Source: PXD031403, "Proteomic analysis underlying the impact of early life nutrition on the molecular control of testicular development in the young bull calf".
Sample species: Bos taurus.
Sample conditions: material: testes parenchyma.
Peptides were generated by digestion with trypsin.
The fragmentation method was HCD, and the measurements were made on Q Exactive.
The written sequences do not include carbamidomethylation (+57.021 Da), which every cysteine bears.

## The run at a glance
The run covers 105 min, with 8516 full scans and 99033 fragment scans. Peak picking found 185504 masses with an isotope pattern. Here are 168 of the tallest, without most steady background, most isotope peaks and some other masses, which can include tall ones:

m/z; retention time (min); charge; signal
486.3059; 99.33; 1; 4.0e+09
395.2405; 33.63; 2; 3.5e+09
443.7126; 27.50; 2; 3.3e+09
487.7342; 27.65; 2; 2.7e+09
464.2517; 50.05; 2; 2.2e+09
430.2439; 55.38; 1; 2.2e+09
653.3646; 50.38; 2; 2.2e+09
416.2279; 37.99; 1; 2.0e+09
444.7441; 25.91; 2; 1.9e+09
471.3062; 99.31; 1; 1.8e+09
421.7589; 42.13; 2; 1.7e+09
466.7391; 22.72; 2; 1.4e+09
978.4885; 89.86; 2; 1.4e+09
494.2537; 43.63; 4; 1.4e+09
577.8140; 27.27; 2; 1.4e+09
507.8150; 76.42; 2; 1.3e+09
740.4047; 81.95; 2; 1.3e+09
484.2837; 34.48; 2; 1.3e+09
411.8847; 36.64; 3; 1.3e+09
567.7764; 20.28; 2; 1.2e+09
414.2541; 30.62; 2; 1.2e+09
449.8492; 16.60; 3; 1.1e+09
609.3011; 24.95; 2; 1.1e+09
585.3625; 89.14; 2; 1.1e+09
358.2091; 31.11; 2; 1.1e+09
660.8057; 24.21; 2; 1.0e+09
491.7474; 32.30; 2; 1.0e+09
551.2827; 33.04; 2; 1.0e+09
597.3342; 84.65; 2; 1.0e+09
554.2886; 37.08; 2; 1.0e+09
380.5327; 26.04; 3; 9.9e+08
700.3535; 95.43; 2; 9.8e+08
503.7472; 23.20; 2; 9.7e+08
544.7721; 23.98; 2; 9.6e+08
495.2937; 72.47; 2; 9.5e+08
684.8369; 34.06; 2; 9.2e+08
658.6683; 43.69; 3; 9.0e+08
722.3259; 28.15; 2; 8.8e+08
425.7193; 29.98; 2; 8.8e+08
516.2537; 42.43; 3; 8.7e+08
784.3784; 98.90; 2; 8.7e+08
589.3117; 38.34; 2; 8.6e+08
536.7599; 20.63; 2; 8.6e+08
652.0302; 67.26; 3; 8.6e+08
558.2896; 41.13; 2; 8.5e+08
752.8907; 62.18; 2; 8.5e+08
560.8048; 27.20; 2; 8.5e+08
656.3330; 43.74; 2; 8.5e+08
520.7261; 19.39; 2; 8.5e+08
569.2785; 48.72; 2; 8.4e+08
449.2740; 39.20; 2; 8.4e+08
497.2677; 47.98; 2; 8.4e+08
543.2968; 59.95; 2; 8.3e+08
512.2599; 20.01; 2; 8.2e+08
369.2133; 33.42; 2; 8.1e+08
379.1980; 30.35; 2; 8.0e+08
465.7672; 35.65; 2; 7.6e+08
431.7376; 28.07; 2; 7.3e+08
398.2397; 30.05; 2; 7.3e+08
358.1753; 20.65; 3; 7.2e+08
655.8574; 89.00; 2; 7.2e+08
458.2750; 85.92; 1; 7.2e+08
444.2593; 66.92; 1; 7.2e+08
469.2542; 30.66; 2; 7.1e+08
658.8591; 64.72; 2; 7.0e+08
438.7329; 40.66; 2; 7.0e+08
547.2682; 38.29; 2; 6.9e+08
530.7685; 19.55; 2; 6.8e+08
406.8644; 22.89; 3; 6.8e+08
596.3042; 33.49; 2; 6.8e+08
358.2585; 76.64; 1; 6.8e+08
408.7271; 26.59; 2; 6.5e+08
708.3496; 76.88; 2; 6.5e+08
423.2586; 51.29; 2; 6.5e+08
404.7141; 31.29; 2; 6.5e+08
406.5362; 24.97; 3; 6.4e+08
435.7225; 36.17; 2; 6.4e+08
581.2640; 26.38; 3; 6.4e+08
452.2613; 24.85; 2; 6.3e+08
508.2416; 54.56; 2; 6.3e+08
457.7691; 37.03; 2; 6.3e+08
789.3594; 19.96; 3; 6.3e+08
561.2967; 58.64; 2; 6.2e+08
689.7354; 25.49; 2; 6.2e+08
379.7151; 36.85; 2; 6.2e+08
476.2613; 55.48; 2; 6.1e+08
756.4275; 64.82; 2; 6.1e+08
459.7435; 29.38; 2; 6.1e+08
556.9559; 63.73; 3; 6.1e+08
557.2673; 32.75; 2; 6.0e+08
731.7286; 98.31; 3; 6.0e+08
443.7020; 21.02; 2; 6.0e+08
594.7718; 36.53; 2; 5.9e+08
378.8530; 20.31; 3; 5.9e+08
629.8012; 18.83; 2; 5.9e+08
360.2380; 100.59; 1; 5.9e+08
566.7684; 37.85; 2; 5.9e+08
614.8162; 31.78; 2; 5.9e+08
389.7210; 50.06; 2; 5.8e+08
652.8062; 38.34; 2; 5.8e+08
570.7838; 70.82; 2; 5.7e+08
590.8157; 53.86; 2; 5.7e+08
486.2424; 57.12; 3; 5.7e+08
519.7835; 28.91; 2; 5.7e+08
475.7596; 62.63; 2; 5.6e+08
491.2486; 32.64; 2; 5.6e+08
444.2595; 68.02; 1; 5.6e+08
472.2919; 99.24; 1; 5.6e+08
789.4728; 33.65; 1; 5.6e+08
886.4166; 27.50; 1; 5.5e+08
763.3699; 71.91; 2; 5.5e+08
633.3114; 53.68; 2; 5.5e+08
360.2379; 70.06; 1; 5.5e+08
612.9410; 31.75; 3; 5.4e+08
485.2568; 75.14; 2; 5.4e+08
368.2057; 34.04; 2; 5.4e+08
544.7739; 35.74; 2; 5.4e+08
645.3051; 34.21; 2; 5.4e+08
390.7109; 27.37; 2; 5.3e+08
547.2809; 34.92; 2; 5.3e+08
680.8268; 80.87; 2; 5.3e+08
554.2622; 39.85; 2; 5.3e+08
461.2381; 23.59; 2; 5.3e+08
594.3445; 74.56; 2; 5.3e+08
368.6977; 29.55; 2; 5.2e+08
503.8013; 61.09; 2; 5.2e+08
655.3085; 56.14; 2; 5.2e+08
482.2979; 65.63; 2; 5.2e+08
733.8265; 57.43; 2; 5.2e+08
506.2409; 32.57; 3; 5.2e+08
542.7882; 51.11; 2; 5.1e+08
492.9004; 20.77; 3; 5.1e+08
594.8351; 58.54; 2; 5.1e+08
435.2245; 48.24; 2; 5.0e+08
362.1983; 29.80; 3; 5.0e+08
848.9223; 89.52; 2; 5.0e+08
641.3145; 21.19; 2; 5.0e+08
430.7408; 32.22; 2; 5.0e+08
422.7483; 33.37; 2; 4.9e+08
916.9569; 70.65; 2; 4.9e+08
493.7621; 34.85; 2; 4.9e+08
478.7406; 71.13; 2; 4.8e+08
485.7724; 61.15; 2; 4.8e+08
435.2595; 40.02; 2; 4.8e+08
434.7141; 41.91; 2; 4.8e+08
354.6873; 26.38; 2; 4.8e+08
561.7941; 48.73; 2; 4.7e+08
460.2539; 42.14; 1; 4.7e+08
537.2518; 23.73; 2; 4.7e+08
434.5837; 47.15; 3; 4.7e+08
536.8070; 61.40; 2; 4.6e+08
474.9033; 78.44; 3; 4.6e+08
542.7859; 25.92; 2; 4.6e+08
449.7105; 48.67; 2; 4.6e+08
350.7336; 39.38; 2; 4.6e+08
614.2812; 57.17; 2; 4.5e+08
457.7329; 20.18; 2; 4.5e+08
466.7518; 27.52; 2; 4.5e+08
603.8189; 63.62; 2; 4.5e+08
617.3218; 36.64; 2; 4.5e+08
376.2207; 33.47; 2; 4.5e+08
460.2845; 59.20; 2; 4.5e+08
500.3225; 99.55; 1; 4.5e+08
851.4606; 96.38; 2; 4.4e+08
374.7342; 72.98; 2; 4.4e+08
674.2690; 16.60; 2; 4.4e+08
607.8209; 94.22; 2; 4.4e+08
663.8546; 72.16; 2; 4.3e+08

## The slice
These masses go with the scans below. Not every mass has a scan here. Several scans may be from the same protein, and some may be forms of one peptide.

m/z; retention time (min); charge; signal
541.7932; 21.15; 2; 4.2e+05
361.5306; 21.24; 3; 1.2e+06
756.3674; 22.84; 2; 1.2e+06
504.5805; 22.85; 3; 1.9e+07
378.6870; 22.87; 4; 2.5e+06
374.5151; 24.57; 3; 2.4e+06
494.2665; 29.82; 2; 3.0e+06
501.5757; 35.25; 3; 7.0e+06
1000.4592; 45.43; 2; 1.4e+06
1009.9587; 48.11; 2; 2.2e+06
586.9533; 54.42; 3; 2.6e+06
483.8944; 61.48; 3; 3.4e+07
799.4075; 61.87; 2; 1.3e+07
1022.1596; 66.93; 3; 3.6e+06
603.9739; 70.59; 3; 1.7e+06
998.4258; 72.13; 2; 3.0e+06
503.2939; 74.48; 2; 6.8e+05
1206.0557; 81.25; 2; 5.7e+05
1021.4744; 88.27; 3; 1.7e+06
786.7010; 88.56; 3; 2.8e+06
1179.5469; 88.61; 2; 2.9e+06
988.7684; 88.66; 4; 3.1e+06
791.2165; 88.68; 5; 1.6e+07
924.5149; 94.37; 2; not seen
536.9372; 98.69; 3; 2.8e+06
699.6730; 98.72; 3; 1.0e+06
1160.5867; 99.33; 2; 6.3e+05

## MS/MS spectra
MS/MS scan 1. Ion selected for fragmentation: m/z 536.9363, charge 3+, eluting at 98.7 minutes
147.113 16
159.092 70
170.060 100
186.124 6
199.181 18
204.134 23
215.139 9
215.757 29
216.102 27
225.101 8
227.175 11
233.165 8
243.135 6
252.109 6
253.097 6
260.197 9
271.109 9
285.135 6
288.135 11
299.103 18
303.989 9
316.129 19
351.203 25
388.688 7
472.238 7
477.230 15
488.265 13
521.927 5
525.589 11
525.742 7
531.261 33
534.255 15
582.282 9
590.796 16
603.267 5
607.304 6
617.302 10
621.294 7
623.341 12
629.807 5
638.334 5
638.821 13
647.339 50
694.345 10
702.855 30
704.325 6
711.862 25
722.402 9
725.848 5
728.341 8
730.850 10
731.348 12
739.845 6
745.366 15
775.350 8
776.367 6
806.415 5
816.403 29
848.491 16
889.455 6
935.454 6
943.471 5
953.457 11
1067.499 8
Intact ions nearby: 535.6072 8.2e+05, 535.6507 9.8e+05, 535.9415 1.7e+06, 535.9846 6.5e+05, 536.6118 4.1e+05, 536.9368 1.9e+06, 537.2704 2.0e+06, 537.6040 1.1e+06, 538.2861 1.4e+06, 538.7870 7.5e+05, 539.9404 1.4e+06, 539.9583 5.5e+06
Rank 1: WELLNHAQEHFGK
Probability correct: 99%
Peaks accounted for:
147.11 y1
159.09 imm. W
186.12 y2-H2O
199.18 int(LL-CO)
204.13 y2
215.14 int(EL-CO)
227.18 int(LL)
243.14 int(EL)
252.11 int(NH)
285.14 int(HF)
288.14 a2
316.13 b2
351.20 y3
388.69 b6-NH3²⁺
477.23 y8²⁺
488.27 y4
525.74 y9-NH3²⁺
531.26 parent-NH3³⁺
534.26 y9²⁺
582.28 y10-NH3²⁺
590.80 y10²⁺
617.30 y5
621.29 b10-NH3²⁺
629.81 b10²⁺
638.33 b5-H2O
638.82 y11-NH3²⁺
647.34 y11²⁺
702.86 y12-H2O²⁺
711.86 y12²⁺
728.34 y6-NH3
745.37 y6
776.37 b6-NH3
816.40 y7
935.45 y8-H2O
953.46 y8
1067.50 y9

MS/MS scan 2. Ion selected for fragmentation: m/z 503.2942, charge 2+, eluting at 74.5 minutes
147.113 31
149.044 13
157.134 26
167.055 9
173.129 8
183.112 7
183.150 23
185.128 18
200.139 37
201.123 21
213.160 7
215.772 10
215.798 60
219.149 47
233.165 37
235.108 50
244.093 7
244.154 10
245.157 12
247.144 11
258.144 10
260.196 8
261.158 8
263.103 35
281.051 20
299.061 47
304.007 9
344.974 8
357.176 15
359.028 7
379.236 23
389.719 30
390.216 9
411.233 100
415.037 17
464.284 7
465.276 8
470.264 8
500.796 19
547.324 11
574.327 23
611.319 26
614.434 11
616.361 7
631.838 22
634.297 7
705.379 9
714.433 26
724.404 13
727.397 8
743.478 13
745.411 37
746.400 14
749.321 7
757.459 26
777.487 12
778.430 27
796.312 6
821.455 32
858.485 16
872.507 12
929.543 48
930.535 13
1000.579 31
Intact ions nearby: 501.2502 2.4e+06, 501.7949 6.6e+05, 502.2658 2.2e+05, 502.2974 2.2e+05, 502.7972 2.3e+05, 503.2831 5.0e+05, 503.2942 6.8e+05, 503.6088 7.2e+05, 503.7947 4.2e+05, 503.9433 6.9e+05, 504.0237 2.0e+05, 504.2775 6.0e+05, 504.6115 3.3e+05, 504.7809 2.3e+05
Rank 1: LAPIM(ox)FGIK
Probability correct: 99%
Peaks accounted for:
147.11 y1
157.13 a2
185.13 b2
260.20 y2
379.24 y7-CH4SO²⁺
411.23 y7²⁺
464.28 y4
547.32 y5-CH4SO
611.32 y5
724.40 y6
746.40 b7
757.46 y7-CH4SO
821.46 y7
Probably co-isolated: VFDFAGEEVRVIK, charge 3, m/z 503.61; its peaks: b2 247.14, y5 614.43, y6 743.48, y8 929.54, y9 1000.58

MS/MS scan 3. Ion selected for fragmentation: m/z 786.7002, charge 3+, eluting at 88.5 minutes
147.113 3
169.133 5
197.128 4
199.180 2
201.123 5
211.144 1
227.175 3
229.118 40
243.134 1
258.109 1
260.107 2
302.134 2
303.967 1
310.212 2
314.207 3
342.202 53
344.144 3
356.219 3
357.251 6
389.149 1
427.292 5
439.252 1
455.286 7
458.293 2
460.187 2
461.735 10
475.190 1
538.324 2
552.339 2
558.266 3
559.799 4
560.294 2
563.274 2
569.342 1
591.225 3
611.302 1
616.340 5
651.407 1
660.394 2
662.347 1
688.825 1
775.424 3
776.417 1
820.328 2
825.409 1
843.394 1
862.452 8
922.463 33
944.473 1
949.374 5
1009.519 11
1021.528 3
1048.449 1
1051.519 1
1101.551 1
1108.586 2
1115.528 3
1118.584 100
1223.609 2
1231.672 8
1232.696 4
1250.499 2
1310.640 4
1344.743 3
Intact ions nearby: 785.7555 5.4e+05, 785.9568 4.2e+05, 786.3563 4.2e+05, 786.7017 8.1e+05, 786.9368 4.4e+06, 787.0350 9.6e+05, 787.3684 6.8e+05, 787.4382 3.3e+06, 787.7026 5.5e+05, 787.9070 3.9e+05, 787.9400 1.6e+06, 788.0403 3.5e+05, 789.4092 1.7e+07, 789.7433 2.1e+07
Rank 1: MQEAMTQEVSDVFSDTTTPIK
Probability correct: 90%
Peaks accounted for:
147.11 y1
260.11 b2
357.25 y3
389.15 b3
458.29 y4
460.19 b4
591.23 b5
660.39 y6
775.42 y7
820.33 b7
825.41 y15-NH3²⁺
862.45 y8
949.37 b8
1009.52 y9
1048.45 b9
1108.59 y10
1223.61 y11
1250.50 b11
1310.64 y12

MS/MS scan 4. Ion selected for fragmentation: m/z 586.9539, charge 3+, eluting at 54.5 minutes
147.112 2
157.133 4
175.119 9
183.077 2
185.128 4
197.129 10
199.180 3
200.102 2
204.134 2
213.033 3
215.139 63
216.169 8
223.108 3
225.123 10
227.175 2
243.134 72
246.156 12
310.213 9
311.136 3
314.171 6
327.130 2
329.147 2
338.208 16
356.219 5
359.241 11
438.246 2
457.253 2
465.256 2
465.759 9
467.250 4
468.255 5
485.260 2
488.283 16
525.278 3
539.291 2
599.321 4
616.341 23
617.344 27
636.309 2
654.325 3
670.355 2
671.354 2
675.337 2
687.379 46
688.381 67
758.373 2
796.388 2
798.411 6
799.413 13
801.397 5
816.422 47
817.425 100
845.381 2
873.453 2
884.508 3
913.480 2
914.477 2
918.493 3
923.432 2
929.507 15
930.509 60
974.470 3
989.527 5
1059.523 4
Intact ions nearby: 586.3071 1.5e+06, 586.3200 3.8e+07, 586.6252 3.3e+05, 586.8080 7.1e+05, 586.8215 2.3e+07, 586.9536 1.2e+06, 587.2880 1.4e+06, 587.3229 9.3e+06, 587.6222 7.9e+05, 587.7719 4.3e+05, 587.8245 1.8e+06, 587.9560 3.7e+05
Rank 1: DKPDNFQLFQ(deam)SPHGK
Probability correct: 85%
Peaks accounted for:
147.11 y1
204.13 y2
438.25 y4
525.28 y5
636.31 y6-H2O
654.33 y6
758.37 y13²⁺
801.40 y7
845.38 b7
914.48 y8

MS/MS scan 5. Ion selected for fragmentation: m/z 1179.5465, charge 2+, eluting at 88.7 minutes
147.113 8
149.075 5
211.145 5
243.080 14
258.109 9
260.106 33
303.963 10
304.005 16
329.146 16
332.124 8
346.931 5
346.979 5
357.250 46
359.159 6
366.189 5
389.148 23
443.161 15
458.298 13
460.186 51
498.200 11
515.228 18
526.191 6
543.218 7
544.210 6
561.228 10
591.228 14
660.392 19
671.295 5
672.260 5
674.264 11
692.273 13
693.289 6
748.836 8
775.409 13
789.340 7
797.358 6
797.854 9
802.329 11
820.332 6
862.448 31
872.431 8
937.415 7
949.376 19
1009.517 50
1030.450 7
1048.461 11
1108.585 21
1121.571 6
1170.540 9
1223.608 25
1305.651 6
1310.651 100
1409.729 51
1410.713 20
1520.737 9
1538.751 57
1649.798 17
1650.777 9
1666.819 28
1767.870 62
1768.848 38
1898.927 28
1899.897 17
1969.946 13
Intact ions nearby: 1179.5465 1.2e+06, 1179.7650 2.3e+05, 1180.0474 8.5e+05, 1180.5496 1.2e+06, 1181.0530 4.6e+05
Same neutral mass as scan 3, in a different charge state and at about the same time. Shared peaks include that scan's y4, y6, y7, y8, y9, y10, y11 and y12.
Rank 1: MQEAMTQEVSDVFSDTTTPIK
Probability correct: 99%
Peaks accounted for:
147.11 y1
211.15 int(PI)
243.08 b2-NH3
258.11 int(QE)
260.11 b2
329.15 int(QEA)
357.25 y3
359.16 int(TQE)
389.15 b3
443.16 b4-NH3
458.30 y4
460.19 b4
591.23 b5
660.39 y6
674.26 b6-H2O
692.27 b6
775.41 y7
802.33 b7-H2O
820.33 b7
862.45 y8
949.38 b8
1009.52 y9
1030.45 b9-H2O
1048.46 b9
1108.59 y10
1170.54 parent-H2O²⁺
1223.61 y11
1310.65 y12
1409.73 y13
1520.74 y14-H2O
1538.75 y14
1649.80 y15-NH3
1666.82 y15
1767.87 y16
1898.93 y17
1969.95 y18

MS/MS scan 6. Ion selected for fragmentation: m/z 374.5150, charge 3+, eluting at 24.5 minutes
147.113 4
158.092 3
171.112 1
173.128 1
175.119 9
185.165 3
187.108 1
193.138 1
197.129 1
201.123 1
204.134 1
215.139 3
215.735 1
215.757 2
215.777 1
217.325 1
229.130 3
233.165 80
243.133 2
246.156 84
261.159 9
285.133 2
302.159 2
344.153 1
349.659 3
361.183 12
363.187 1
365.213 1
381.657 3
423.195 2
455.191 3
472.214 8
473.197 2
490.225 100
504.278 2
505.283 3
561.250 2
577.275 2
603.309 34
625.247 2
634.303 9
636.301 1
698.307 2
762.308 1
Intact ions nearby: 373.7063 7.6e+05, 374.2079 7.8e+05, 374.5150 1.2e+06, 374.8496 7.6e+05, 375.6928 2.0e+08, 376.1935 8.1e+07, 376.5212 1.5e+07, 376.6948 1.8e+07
Rank 1: VIFHM(ox)DSEK
Probability correct: 90%
Peaks accounted for:
147.11 y1
185.17 a2
349.66 y6-CH4SO²⁺
363.19 y3
381.66 y6²⁺
423.20 y7-CH4SO²⁺
455.19 y7²⁺
561.25 y5-CH4SO
625.25 y5
698.31 y6-CH4SO
762.31 y6

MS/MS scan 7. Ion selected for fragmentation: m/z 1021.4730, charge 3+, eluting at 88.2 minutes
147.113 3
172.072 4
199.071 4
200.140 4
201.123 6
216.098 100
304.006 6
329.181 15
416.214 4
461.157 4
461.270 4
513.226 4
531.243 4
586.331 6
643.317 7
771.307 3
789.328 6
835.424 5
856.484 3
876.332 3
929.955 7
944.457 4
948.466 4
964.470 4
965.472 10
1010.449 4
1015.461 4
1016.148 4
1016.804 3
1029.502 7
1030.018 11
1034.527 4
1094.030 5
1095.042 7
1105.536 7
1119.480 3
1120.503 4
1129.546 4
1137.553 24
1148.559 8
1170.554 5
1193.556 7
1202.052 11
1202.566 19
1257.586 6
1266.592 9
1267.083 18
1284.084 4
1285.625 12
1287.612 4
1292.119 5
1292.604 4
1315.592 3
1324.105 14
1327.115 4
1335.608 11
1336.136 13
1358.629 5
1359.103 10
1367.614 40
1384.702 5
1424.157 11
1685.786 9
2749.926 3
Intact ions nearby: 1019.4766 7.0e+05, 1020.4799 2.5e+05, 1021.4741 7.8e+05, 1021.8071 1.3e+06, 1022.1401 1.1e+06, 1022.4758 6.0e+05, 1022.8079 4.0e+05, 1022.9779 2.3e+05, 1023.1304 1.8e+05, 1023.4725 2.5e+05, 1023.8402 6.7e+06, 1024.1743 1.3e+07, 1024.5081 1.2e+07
Rank 1: TNISDEESEQATEMLVHNAQNLM(ox)QSVK
Probability correct: 99%
Peaks accounted for:
147.11 y1
199.07 b2-NH3
201.12 int(IS)
216.10 b2
329.18 b3
416.21 b4
461.27 y4
513.23 b5-H2O
531.24 b5
643.32 y11²⁺
771.31 b7-H2O
789.33 b7
835.42 y7
929.96 y16²⁺
965.47 y17²⁺
1015.46 parent-H2O³⁺
1029.50 y18²⁺
1034.53 y9
1094.03 y19²⁺
1137.55 y20²⁺
1148.56 y10
1193.56 y21-NH3²⁺
1202.05 y21²⁺
1257.59 y22-H2O²⁺
1266.59 y22²⁺
1267.08 y22²⁺+i
1285.63 y11
1315.59 y23-NH3²⁺
1324.11 y23²⁺
1335.61 y24-CH4SO²⁺
1358.63 y24-H2O²⁺
1359.10 y24-NH3²⁺
1367.61 y24²⁺
1384.70 y12
1424.16 y25²⁺

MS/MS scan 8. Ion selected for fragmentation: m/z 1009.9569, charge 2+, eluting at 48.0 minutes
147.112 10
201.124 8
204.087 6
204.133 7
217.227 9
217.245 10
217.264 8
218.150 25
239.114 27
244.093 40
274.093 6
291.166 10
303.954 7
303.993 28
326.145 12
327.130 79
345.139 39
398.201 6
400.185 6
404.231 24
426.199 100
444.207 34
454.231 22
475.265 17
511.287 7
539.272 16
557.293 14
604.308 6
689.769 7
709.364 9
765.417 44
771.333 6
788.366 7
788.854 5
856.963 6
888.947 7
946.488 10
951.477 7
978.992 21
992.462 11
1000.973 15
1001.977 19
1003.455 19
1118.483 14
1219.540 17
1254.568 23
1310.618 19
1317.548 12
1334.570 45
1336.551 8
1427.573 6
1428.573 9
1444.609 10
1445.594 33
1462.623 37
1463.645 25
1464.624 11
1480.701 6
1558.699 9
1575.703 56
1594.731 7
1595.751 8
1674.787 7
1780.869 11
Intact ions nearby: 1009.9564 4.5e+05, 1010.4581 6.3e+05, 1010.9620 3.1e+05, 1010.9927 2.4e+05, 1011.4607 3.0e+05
Rank 1: DQTVIQN(deam)TDGNNNEAWAK
Probability correct: 99%
Peaks accounted for:
147.11 y1
201.12 y2-NH3
218.15 y2
244.09 b2
327.13 b3-H2O
345.14 b3
404.23 y3
426.20 b4-H2O
444.21 b4
475.27 y4
539.27 b5-H2O
557.29 b5
604.31 y5
788.37 y14²⁺
1003.46 y9
1118.48 y10
1219.54 y11
1317.55 y12-NH3
1334.57 y12
1444.61 y13-H2O
1445.59 y13-NH3
1462.62 y13
1558.70 y14-NH3
1575.70 y14
1674.79 y15

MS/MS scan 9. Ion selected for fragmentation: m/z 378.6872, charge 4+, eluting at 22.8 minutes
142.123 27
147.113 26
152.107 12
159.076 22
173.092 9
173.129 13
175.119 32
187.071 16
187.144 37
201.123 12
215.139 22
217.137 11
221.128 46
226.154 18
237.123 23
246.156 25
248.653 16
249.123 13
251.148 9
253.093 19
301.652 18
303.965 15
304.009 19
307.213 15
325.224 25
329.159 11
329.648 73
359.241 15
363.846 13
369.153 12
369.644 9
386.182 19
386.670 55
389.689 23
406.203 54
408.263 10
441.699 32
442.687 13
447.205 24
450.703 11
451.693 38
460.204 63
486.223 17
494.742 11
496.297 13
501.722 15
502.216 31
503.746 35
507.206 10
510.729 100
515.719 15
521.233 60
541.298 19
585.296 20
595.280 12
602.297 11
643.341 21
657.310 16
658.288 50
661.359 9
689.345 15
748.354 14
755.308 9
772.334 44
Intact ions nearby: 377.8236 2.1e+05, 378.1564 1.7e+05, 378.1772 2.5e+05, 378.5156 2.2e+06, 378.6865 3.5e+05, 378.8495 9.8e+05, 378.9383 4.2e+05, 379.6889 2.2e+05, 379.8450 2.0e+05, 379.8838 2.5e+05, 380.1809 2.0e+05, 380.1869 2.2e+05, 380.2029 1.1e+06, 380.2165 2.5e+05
Rank 1: KPVTDAEN(deam)CHLAR
Probability correct: 98%
Peaks accounted for:
175.12 y1
226.15 b2
246.16 y2
248.65 y4²⁺
307.21 b3-H2O
325.22 b3
359.24 y3
386.18 y6²⁺
408.26 b4-H2O
441.70 y7-H2O²⁺
450.70 y7²⁺
486.22 y8²⁺
496.30 y4
541.30 b5

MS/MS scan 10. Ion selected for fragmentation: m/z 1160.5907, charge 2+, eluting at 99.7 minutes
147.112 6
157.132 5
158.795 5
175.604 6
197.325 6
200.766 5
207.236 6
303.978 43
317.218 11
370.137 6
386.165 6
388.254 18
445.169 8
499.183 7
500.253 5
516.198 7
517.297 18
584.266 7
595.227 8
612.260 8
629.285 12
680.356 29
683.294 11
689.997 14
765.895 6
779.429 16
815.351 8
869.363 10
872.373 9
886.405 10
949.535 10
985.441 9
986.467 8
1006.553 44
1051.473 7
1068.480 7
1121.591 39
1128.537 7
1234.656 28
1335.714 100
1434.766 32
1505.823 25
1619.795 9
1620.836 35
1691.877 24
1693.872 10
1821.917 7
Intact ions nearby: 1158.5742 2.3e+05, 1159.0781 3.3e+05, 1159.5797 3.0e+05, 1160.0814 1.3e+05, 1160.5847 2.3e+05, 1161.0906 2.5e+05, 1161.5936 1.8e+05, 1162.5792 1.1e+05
Rank 1: AISNNEADAVTLDGGLVYEAGLK
Probability correct: 99%
Peaks accounted for:
147.11 y1
157.13 a2
317.22 y3
388.25 y4
445.17 int(SNNE)
500.25 b5
517.30 y5
612.26 b6-NH3
629.29 b6
680.36 y6
683.29 b7-NH3
779.43 y7
815.35 b8
869.36 b9-NH3
949.54 y9
985.44 b10
1006.55 y10
1068.48 b11-H2O
1121.59 y11
1234.66 y12
1335.71 y13
1434.77 y14
1505.82 y15
1620.84 y16
1691.88 y17

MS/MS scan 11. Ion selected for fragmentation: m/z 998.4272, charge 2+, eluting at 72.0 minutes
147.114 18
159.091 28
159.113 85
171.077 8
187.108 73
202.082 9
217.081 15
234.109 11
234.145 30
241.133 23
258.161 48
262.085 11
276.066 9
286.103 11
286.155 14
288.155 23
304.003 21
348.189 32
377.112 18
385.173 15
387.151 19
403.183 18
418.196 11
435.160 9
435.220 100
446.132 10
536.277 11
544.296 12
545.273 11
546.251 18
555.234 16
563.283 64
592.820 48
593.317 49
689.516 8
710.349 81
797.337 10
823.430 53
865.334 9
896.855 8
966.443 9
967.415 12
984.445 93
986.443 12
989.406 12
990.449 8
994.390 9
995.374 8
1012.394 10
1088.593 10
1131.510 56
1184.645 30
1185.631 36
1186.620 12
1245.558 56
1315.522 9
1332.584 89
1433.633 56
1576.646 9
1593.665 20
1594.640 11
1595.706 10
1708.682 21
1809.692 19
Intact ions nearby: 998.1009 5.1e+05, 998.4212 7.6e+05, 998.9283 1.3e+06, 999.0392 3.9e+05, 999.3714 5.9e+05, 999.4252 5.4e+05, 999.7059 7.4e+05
Rank 1: no peptide assigned

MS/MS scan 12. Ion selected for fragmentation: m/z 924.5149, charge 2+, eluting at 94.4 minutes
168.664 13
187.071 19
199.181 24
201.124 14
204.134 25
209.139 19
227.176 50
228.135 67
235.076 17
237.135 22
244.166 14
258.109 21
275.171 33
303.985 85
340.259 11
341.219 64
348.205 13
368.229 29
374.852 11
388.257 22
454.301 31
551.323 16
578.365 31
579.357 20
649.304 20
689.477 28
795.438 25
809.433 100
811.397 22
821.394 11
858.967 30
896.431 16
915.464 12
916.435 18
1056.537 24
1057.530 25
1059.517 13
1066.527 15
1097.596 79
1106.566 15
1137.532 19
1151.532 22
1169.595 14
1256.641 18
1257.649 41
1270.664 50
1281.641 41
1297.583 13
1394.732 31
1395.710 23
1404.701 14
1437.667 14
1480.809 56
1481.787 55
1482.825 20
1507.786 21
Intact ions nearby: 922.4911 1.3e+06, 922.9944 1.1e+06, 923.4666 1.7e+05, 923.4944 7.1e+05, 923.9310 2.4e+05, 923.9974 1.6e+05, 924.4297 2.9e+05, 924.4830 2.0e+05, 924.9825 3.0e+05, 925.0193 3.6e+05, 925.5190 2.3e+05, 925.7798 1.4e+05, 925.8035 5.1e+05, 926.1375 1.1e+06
Rank 1: INIILSETDRDPLHVI
Probability correct: 99%
Peaks accounted for:
228.14 b2
340.26 int(IIL)
341.22 b3
348.21 int(PLH)
368.23 y3
454.30 b4
578.37 y5
809.43 b14²⁺
858.97 b15²⁺
1270.66 b11
1281.64 y11
1394.73 y12
1480.81 b13
Probably co-isolated: GEADAM(ox)SLDGGYLYIAGK, charge 2, m/z 923.93; its peaks: b2 187.07, y2 204.13, b3 258.11, y3 275.17, y4 388.26, y5 551.32, y10 1056.54

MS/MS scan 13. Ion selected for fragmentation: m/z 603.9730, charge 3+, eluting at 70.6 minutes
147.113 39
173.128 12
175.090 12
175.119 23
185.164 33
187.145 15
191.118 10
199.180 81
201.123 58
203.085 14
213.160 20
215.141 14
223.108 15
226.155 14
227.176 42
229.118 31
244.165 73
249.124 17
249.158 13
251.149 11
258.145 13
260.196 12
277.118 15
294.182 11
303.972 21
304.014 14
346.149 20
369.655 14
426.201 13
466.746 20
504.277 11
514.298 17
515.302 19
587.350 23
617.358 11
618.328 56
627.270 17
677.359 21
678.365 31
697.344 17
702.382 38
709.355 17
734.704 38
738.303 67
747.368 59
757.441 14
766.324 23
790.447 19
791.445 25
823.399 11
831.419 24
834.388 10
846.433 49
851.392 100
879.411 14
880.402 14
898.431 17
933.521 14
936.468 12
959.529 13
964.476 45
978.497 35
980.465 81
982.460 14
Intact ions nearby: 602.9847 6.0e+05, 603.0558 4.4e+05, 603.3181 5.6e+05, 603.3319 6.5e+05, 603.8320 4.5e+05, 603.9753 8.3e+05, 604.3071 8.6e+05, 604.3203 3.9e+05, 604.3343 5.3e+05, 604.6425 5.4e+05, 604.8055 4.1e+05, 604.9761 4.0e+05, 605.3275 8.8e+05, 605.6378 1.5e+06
Rank 1: LHDEDQLLVEGMSVPK
Probability correct: 99%
Peaks accounted for:
147.11 y1
226.16 y2-H2O
244.17 y2
251.15 b2
369.66 b6²⁺
426.20 b7²⁺
618.33 y6
738.30 b6
747.37 y7
823.40 b15-H2O²⁺
846.43 y8
851.39 b7
959.53 y9
964.48 b8

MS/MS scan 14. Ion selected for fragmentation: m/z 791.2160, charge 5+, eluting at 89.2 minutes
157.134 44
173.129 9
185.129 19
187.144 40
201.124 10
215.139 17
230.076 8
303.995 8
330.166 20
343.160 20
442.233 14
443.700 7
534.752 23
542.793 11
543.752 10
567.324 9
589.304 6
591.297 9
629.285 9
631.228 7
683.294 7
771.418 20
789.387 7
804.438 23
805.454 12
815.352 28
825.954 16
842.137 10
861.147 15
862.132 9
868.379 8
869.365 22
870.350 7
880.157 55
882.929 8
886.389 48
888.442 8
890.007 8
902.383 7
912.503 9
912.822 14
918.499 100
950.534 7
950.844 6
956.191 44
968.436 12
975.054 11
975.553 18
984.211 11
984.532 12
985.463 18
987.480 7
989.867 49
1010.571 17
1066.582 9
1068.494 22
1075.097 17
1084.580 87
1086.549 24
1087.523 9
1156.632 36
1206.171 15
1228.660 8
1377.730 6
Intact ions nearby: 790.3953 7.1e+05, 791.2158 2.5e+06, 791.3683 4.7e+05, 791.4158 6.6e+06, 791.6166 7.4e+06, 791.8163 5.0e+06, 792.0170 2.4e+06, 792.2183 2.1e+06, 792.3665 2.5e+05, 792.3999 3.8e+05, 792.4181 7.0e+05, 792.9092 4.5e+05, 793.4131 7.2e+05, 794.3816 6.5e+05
Relative to scan 10, this peptide measures about 1631.88 Da heavier. Recurring here: scan 10's b6, b8 and b10.
Rank 1: AISNNEADAVTLDGGLVYEAGLKPNNLKPVVAEFHGTK
Probability correct: 99%
Peaks accounted for:
157.13 a2
173.13 int(IS-CO)
185.13 b2
187.14 int(TL-CO)
201.12 int(IS)
215.14 int(TL)
230.08 int(DGG)
330.17 int(TLD)
343.16 int(LDGG)
442.23 y4
542.79 y10²⁺
567.32 int(PNNLK)
589.30 y5
629.29 b6
683.29 b7-NH3
771.42 y21³⁺
789.39 y7
804.44 y22³⁺
815.35 b8
825.95 y15²⁺
842.14 y23³⁺
861.15 y24³⁺
868.38 b9-H2O
869.37 b9-NH3
880.16 y25³⁺
886.39 b9
888.44 y8
890.01 y16²⁺
918.50 y26³⁺
956.19 y27³⁺
968.44 b10-NH3
975.05 y18²⁺
975.55 y18²⁺+i
985.46 b10
989.87 y28³⁺
1010.57 y19²⁺
1066.58 y10-H2O
1068.49 b11-H2O
1075.10 y20²⁺
1084.58 y10
1156.63 y21²⁺
1206.17 y22²⁺

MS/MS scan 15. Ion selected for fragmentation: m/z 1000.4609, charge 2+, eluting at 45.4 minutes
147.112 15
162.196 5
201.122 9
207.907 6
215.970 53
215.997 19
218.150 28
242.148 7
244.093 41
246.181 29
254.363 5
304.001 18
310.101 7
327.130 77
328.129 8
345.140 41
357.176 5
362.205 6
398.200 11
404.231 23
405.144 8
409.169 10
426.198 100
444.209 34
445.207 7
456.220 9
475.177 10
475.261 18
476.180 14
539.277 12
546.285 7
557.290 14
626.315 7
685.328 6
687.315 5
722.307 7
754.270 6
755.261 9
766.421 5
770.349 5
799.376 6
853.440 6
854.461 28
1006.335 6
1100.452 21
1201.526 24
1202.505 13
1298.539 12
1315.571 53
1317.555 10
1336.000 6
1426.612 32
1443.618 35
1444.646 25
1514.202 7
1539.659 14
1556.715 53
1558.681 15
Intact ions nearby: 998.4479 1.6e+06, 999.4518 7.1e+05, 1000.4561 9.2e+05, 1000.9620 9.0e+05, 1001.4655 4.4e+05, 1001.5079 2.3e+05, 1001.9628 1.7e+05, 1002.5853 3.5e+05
Rank 1: DQTVIQNT(-h2o)DGNNNEAWAK
Probability correct: 30%
Lower-ranked matches: DQTVIQNTDGNNNE(-h2o)AWAK (prob. 30%); DQTVIQNTD(-h2o)GNNNEAWAK (prob. 25%)
The peaks do not settle the modification site.
Peaks accounted for, taking the likeliest candidate:
147.11 y1
201.12 y2-NH3
218.15 y2
242.15 int(IQ)
244.09 b2
327.13 b3-H2O
345.14 b3
404.23 y3
426.20 b4-H2O
444.21 b4
475.26 y4
539.28 b5-H2O
557.29 b5
722.31 y13²⁺
770.35 y14-NH3²⁺
1201.53 y11
1298.54 y12-NH3
1315.57 y12
1426.61 y13-NH3
1443.62 y13
1539.66 y14-NH3
1556.72 y14

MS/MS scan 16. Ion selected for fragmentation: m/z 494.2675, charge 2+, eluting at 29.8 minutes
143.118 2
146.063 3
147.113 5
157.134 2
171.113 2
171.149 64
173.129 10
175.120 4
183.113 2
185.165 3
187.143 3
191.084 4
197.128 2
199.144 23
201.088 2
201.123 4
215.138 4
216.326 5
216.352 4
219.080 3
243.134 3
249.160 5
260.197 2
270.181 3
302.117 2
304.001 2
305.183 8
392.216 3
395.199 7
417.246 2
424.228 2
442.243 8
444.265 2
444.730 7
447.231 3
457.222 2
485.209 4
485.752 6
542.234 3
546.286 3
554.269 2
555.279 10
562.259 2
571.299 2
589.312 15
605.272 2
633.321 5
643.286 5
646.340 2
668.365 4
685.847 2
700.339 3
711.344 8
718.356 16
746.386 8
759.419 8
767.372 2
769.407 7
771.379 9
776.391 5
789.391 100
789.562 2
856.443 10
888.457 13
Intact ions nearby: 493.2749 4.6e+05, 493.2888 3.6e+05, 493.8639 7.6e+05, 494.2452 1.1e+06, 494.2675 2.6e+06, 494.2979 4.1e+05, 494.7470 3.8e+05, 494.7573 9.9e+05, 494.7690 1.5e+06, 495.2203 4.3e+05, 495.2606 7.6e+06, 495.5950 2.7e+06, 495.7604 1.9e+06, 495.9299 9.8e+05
Relative to scan 14, the neutral mass is about 2964.52 Da lighter. The peaks in common include that scan's y4, y5, y7 and y8.
Rank 1: VVAEFHGTK
Probability correct: 99%
Peaks accounted for:
143.12 int(VA-CO)
147.11 y1
171.11 int(VA)
171.15 a2
199.14 b2
201.09 int(AE)
270.18 b3
305.18 y3
395.20 y7²⁺
424.23 y4-H2O
442.24 y4
444.73 y8²⁺
485.75 parent-NH3²⁺
546.29 b5
571.30 y5-H2O
589.31 y5
700.34 y6-H2O
718.36 y6
771.38 y7-H2O
789.39 y7
888.46 y8

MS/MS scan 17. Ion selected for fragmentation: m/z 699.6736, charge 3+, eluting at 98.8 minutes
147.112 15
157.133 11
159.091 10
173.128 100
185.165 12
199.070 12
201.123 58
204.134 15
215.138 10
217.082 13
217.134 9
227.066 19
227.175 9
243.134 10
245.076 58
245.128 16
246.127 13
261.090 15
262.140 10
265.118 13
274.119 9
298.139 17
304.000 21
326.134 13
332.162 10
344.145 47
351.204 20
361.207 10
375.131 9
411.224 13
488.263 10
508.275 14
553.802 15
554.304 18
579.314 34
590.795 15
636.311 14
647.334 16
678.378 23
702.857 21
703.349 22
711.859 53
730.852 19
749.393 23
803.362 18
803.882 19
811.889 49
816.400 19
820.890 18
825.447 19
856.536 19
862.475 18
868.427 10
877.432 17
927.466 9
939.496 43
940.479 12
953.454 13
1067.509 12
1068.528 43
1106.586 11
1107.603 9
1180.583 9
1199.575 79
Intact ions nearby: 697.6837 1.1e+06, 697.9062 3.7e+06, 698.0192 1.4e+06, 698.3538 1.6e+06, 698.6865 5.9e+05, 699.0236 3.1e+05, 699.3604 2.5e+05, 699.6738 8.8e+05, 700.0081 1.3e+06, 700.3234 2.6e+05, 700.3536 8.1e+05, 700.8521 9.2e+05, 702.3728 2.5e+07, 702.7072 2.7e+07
Compared with scan 1, this peptide measures about 488.21 Da heavier. Recurring here: that scan's y3, y4, y7, y8, y9, y10²⁺, y11²⁺ and y12²⁺.
Rank 1: EDVIW(diox)ELLNHAQEHFGK
Probability correct: 90%
Peaks accounted for:
147.11 y1
159.09 imm. W
204.13 y2
217.08 a2
227.07 b2-H2O
245.08 b2
326.13 b3-H2O
344.15 b3
351.20 y3
488.26 y4
590.80 y10²⁺
647.33 y11²⁺
702.86 y12-H2O²⁺
703.35 y12-NH3²⁺
711.86 y12²⁺
811.89 y13-H2O²⁺
816.40 y7
820.89 y13²⁺
868.43 y14-H2O²⁺
877.43 y14²⁺
953.45 y8
1067.51 y9
1180.58 y10

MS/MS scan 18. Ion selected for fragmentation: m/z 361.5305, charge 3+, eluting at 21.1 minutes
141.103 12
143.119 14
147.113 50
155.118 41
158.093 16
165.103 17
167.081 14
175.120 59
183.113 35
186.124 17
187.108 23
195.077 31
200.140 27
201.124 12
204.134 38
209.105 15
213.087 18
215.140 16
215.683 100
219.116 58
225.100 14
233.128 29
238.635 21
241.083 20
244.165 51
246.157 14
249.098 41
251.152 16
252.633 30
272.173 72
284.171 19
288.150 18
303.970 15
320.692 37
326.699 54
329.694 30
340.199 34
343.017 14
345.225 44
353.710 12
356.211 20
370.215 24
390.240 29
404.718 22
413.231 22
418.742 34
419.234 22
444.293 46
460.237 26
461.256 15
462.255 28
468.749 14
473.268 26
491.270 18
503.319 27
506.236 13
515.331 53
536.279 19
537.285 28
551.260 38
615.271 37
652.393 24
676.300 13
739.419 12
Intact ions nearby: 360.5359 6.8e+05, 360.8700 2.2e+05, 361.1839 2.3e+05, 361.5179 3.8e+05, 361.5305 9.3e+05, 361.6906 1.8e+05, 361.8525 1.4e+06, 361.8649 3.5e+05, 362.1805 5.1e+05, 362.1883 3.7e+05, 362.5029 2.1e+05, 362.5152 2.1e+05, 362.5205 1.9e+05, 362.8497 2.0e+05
Rank 1: M(ox)VPSHAVVAR
Probability correct: 95%
Peaks accounted for:
158.09 y1-NH3
175.12 y1
183.11 b2-CH4SO
219.12 a2
246.16 y2
326.70 y6²⁺
340.20 parent-CH4SO³⁺
345.23 y3
370.22 y7²⁺
418.74 y8²⁺
444.29 y4
515.33 y5
652.39 y6
739.42 y7

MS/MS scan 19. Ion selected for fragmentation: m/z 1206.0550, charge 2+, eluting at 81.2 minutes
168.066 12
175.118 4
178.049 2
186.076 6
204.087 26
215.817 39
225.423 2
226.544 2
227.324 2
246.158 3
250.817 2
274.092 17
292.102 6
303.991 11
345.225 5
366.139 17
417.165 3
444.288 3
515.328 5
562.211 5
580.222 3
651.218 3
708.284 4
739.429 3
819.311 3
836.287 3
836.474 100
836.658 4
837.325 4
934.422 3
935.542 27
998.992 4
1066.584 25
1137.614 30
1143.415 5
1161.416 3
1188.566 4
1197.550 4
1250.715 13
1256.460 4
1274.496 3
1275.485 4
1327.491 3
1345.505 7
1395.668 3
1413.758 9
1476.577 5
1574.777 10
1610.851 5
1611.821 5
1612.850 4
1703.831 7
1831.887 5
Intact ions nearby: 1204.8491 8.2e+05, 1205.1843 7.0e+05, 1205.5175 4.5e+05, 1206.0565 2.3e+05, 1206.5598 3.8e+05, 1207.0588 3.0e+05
Rank 1: unidentified

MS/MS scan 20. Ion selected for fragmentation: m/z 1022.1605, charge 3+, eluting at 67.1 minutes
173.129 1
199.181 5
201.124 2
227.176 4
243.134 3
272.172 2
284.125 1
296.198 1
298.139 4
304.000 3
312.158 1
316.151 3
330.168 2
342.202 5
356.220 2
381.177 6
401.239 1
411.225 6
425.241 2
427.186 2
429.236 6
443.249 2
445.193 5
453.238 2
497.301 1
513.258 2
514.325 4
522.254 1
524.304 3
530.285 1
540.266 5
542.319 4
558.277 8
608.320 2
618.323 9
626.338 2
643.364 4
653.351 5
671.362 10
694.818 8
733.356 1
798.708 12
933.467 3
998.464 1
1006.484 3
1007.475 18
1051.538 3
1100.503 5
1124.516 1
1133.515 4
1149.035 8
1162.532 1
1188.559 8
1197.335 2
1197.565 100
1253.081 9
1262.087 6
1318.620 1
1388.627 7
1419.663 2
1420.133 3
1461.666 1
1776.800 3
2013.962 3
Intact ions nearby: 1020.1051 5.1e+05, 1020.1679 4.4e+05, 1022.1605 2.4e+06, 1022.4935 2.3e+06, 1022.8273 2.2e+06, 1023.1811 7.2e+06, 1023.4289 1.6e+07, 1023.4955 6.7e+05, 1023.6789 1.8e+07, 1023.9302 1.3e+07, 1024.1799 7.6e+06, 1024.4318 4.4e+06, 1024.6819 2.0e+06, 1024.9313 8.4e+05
Rank 1: LLDSLEPPGEPGPSSSIPENDTVDGREEK
Probability correct: 90%
Peaks accounted for:
173.13 int(SL-CO)
199.18 a2
201.12 int(SL)
227.18 b2
243.13 int(LE)
284.13 int(PGE)
298.14 int(LDS-H2O)
312.16 int(SLE-H2O)
316.15 int(LDS)
330.17 int(SLE)
342.20 b3
381.18 int(EPPG)
401.24 a4
411.23 b4-H2O
429.24 b4
445.19 int(DSLE)
514.33 a5
524.30 b5-H2O
542.32 b5
618.32 y5
643.36 a6
653.35 b6-H2O
671.36 b6
694.82 y12²⁺
733.36 y6
933.47 y8
998.46 y19-H2O²⁺
1007.48 y19²⁺
1051.54 b10
1100.50 y21²⁺
1149.04 y22²⁺
1162.53 y10
1188.56 y23-H2O²⁺
1197.57 y23²⁺
1253.08 y24-H2O²⁺
1262.09 y24²⁺
1318.62 y25²⁺
1388.63 y12
1419.66 y27²⁺
2013.96 y19

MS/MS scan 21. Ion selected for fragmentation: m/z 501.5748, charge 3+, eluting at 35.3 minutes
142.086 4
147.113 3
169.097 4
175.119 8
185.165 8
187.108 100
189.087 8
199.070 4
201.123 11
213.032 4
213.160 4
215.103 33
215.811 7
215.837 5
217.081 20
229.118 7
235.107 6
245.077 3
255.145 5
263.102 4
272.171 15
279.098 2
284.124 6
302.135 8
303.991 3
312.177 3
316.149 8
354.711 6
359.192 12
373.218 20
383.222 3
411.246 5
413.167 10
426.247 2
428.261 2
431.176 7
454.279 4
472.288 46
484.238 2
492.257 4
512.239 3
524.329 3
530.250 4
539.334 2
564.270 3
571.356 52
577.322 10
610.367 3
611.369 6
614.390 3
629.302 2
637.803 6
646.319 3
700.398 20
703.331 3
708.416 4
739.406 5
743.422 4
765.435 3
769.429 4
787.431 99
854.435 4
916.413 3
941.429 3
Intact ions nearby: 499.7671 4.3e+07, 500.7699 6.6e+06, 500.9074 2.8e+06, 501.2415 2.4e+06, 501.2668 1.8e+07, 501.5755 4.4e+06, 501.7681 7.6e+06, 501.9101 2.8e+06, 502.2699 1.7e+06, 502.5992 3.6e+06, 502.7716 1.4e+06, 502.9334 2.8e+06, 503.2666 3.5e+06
Rank 1: VEFSVTHTQDPDK
Probability correct: 90%
Peaks accounted for:
147.11 y1
201.12 a2
229.12 b2
359.19 y3
512.24 y9-NH3²⁺
564.27 y10²⁺
637.80 y11²⁺
703.33 y6
941.43 y8
Probably co-isolated: DVSEVVTPR, charge 2, m/z 501.27; its peaks: y1 175.12, b2 215.10, y2 272.17, b3 302.14, y3 373.22, b4 431.18, y4 472.29, y5 571.36, y6 700.40, y7 787.43

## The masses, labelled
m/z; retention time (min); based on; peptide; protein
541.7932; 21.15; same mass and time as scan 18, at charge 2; M(ox)VPSHAVVAR; TF
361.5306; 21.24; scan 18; M(ox)VPSHAVVAR; TF
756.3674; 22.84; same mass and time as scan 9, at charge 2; KPVTDAEN(deam)CHLAR; TF
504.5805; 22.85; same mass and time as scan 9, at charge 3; KPVTDAEN(deam)CHLAR; TF
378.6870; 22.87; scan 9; KPVTDAEN(deam)CHLAR; TF
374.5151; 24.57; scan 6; VIFHM(ox)DSEK; C7
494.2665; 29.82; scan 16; VVAEFHGTK; TF
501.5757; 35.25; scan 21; VEFSVTHTQDPDK; NIF3L1
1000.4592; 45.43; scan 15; DQTVIQNT(-h2o)DGNNNEAWAK (site uncertain); TF
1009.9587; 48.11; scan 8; DQTVIQN(deam)TDGNNNEAWAK; TF
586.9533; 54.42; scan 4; DKPDNFQLFQ(deam)SPHGK; TF
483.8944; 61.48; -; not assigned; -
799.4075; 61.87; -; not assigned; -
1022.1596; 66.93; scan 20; LLDSLEPPGEPGPSSSIPENDTVDGREEK; TFG
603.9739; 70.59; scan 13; LHDEDQLLVEGMSVPK; GNE
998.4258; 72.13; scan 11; not assigned; -
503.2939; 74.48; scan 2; LAPIM(ox)FGIK; GNE
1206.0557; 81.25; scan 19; not assigned; -
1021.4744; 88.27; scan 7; TNISDEESEQATEMLVHNAQNLM(ox)QSVK; VCL
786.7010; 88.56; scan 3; MQEAMTQEVSDVFSDTTTPIK; VCL
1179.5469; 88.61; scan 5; MQEAMTQEVSDVFSDTTTPIK; VCL
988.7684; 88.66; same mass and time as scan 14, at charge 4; AISNNEADAVTLDGGLVYEAGLKPNNLKPVVAEFHGTK; TF
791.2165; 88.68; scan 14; AISNNEADAVTLDGGLVYEAGLKPNNLKPVVAEFHGTK; TF
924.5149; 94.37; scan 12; INIILSETDRDPLHVI; NIF3L1
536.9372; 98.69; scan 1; WELLNHAQEHFGK; TF
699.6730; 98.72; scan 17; EDVIW(diox)ELLNHAQEHFGK; TF
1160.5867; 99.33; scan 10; AISNNEADAVTLDGGLVYEAGLK; TF

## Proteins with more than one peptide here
- Scans 1, 4, 8, 9, 10, 14, 15, 16, 17 and 18: 9 peptides of Serotransferrin (TF, Q29443). These scans cover residues 69-106, 268-277, 283-314, 561-578 and 595-607 of its 704 residues.
- Scans 2 and 13: 2 peptides of Bifunctional UDP-N-acetylglucosamine 2-epimerase/N-acetylmannosamine kinase (GNE, A0AAA9TV55). These scans cover residues 55-63 and 633-648 of its 752 residues.
- Scans 3, 5 and 7: 2 peptides of Vinculin (VCL, A0ABI0NNT6). These scans cover residues 587-607 and 1124-1150 of its 1181 residues.
- Scans 12 and 21: 2 peptides of NIF3-like protein 1 (NIF3L1, Q05B89). These scans cover residues 169-181 and 362-377 of its 377 residues.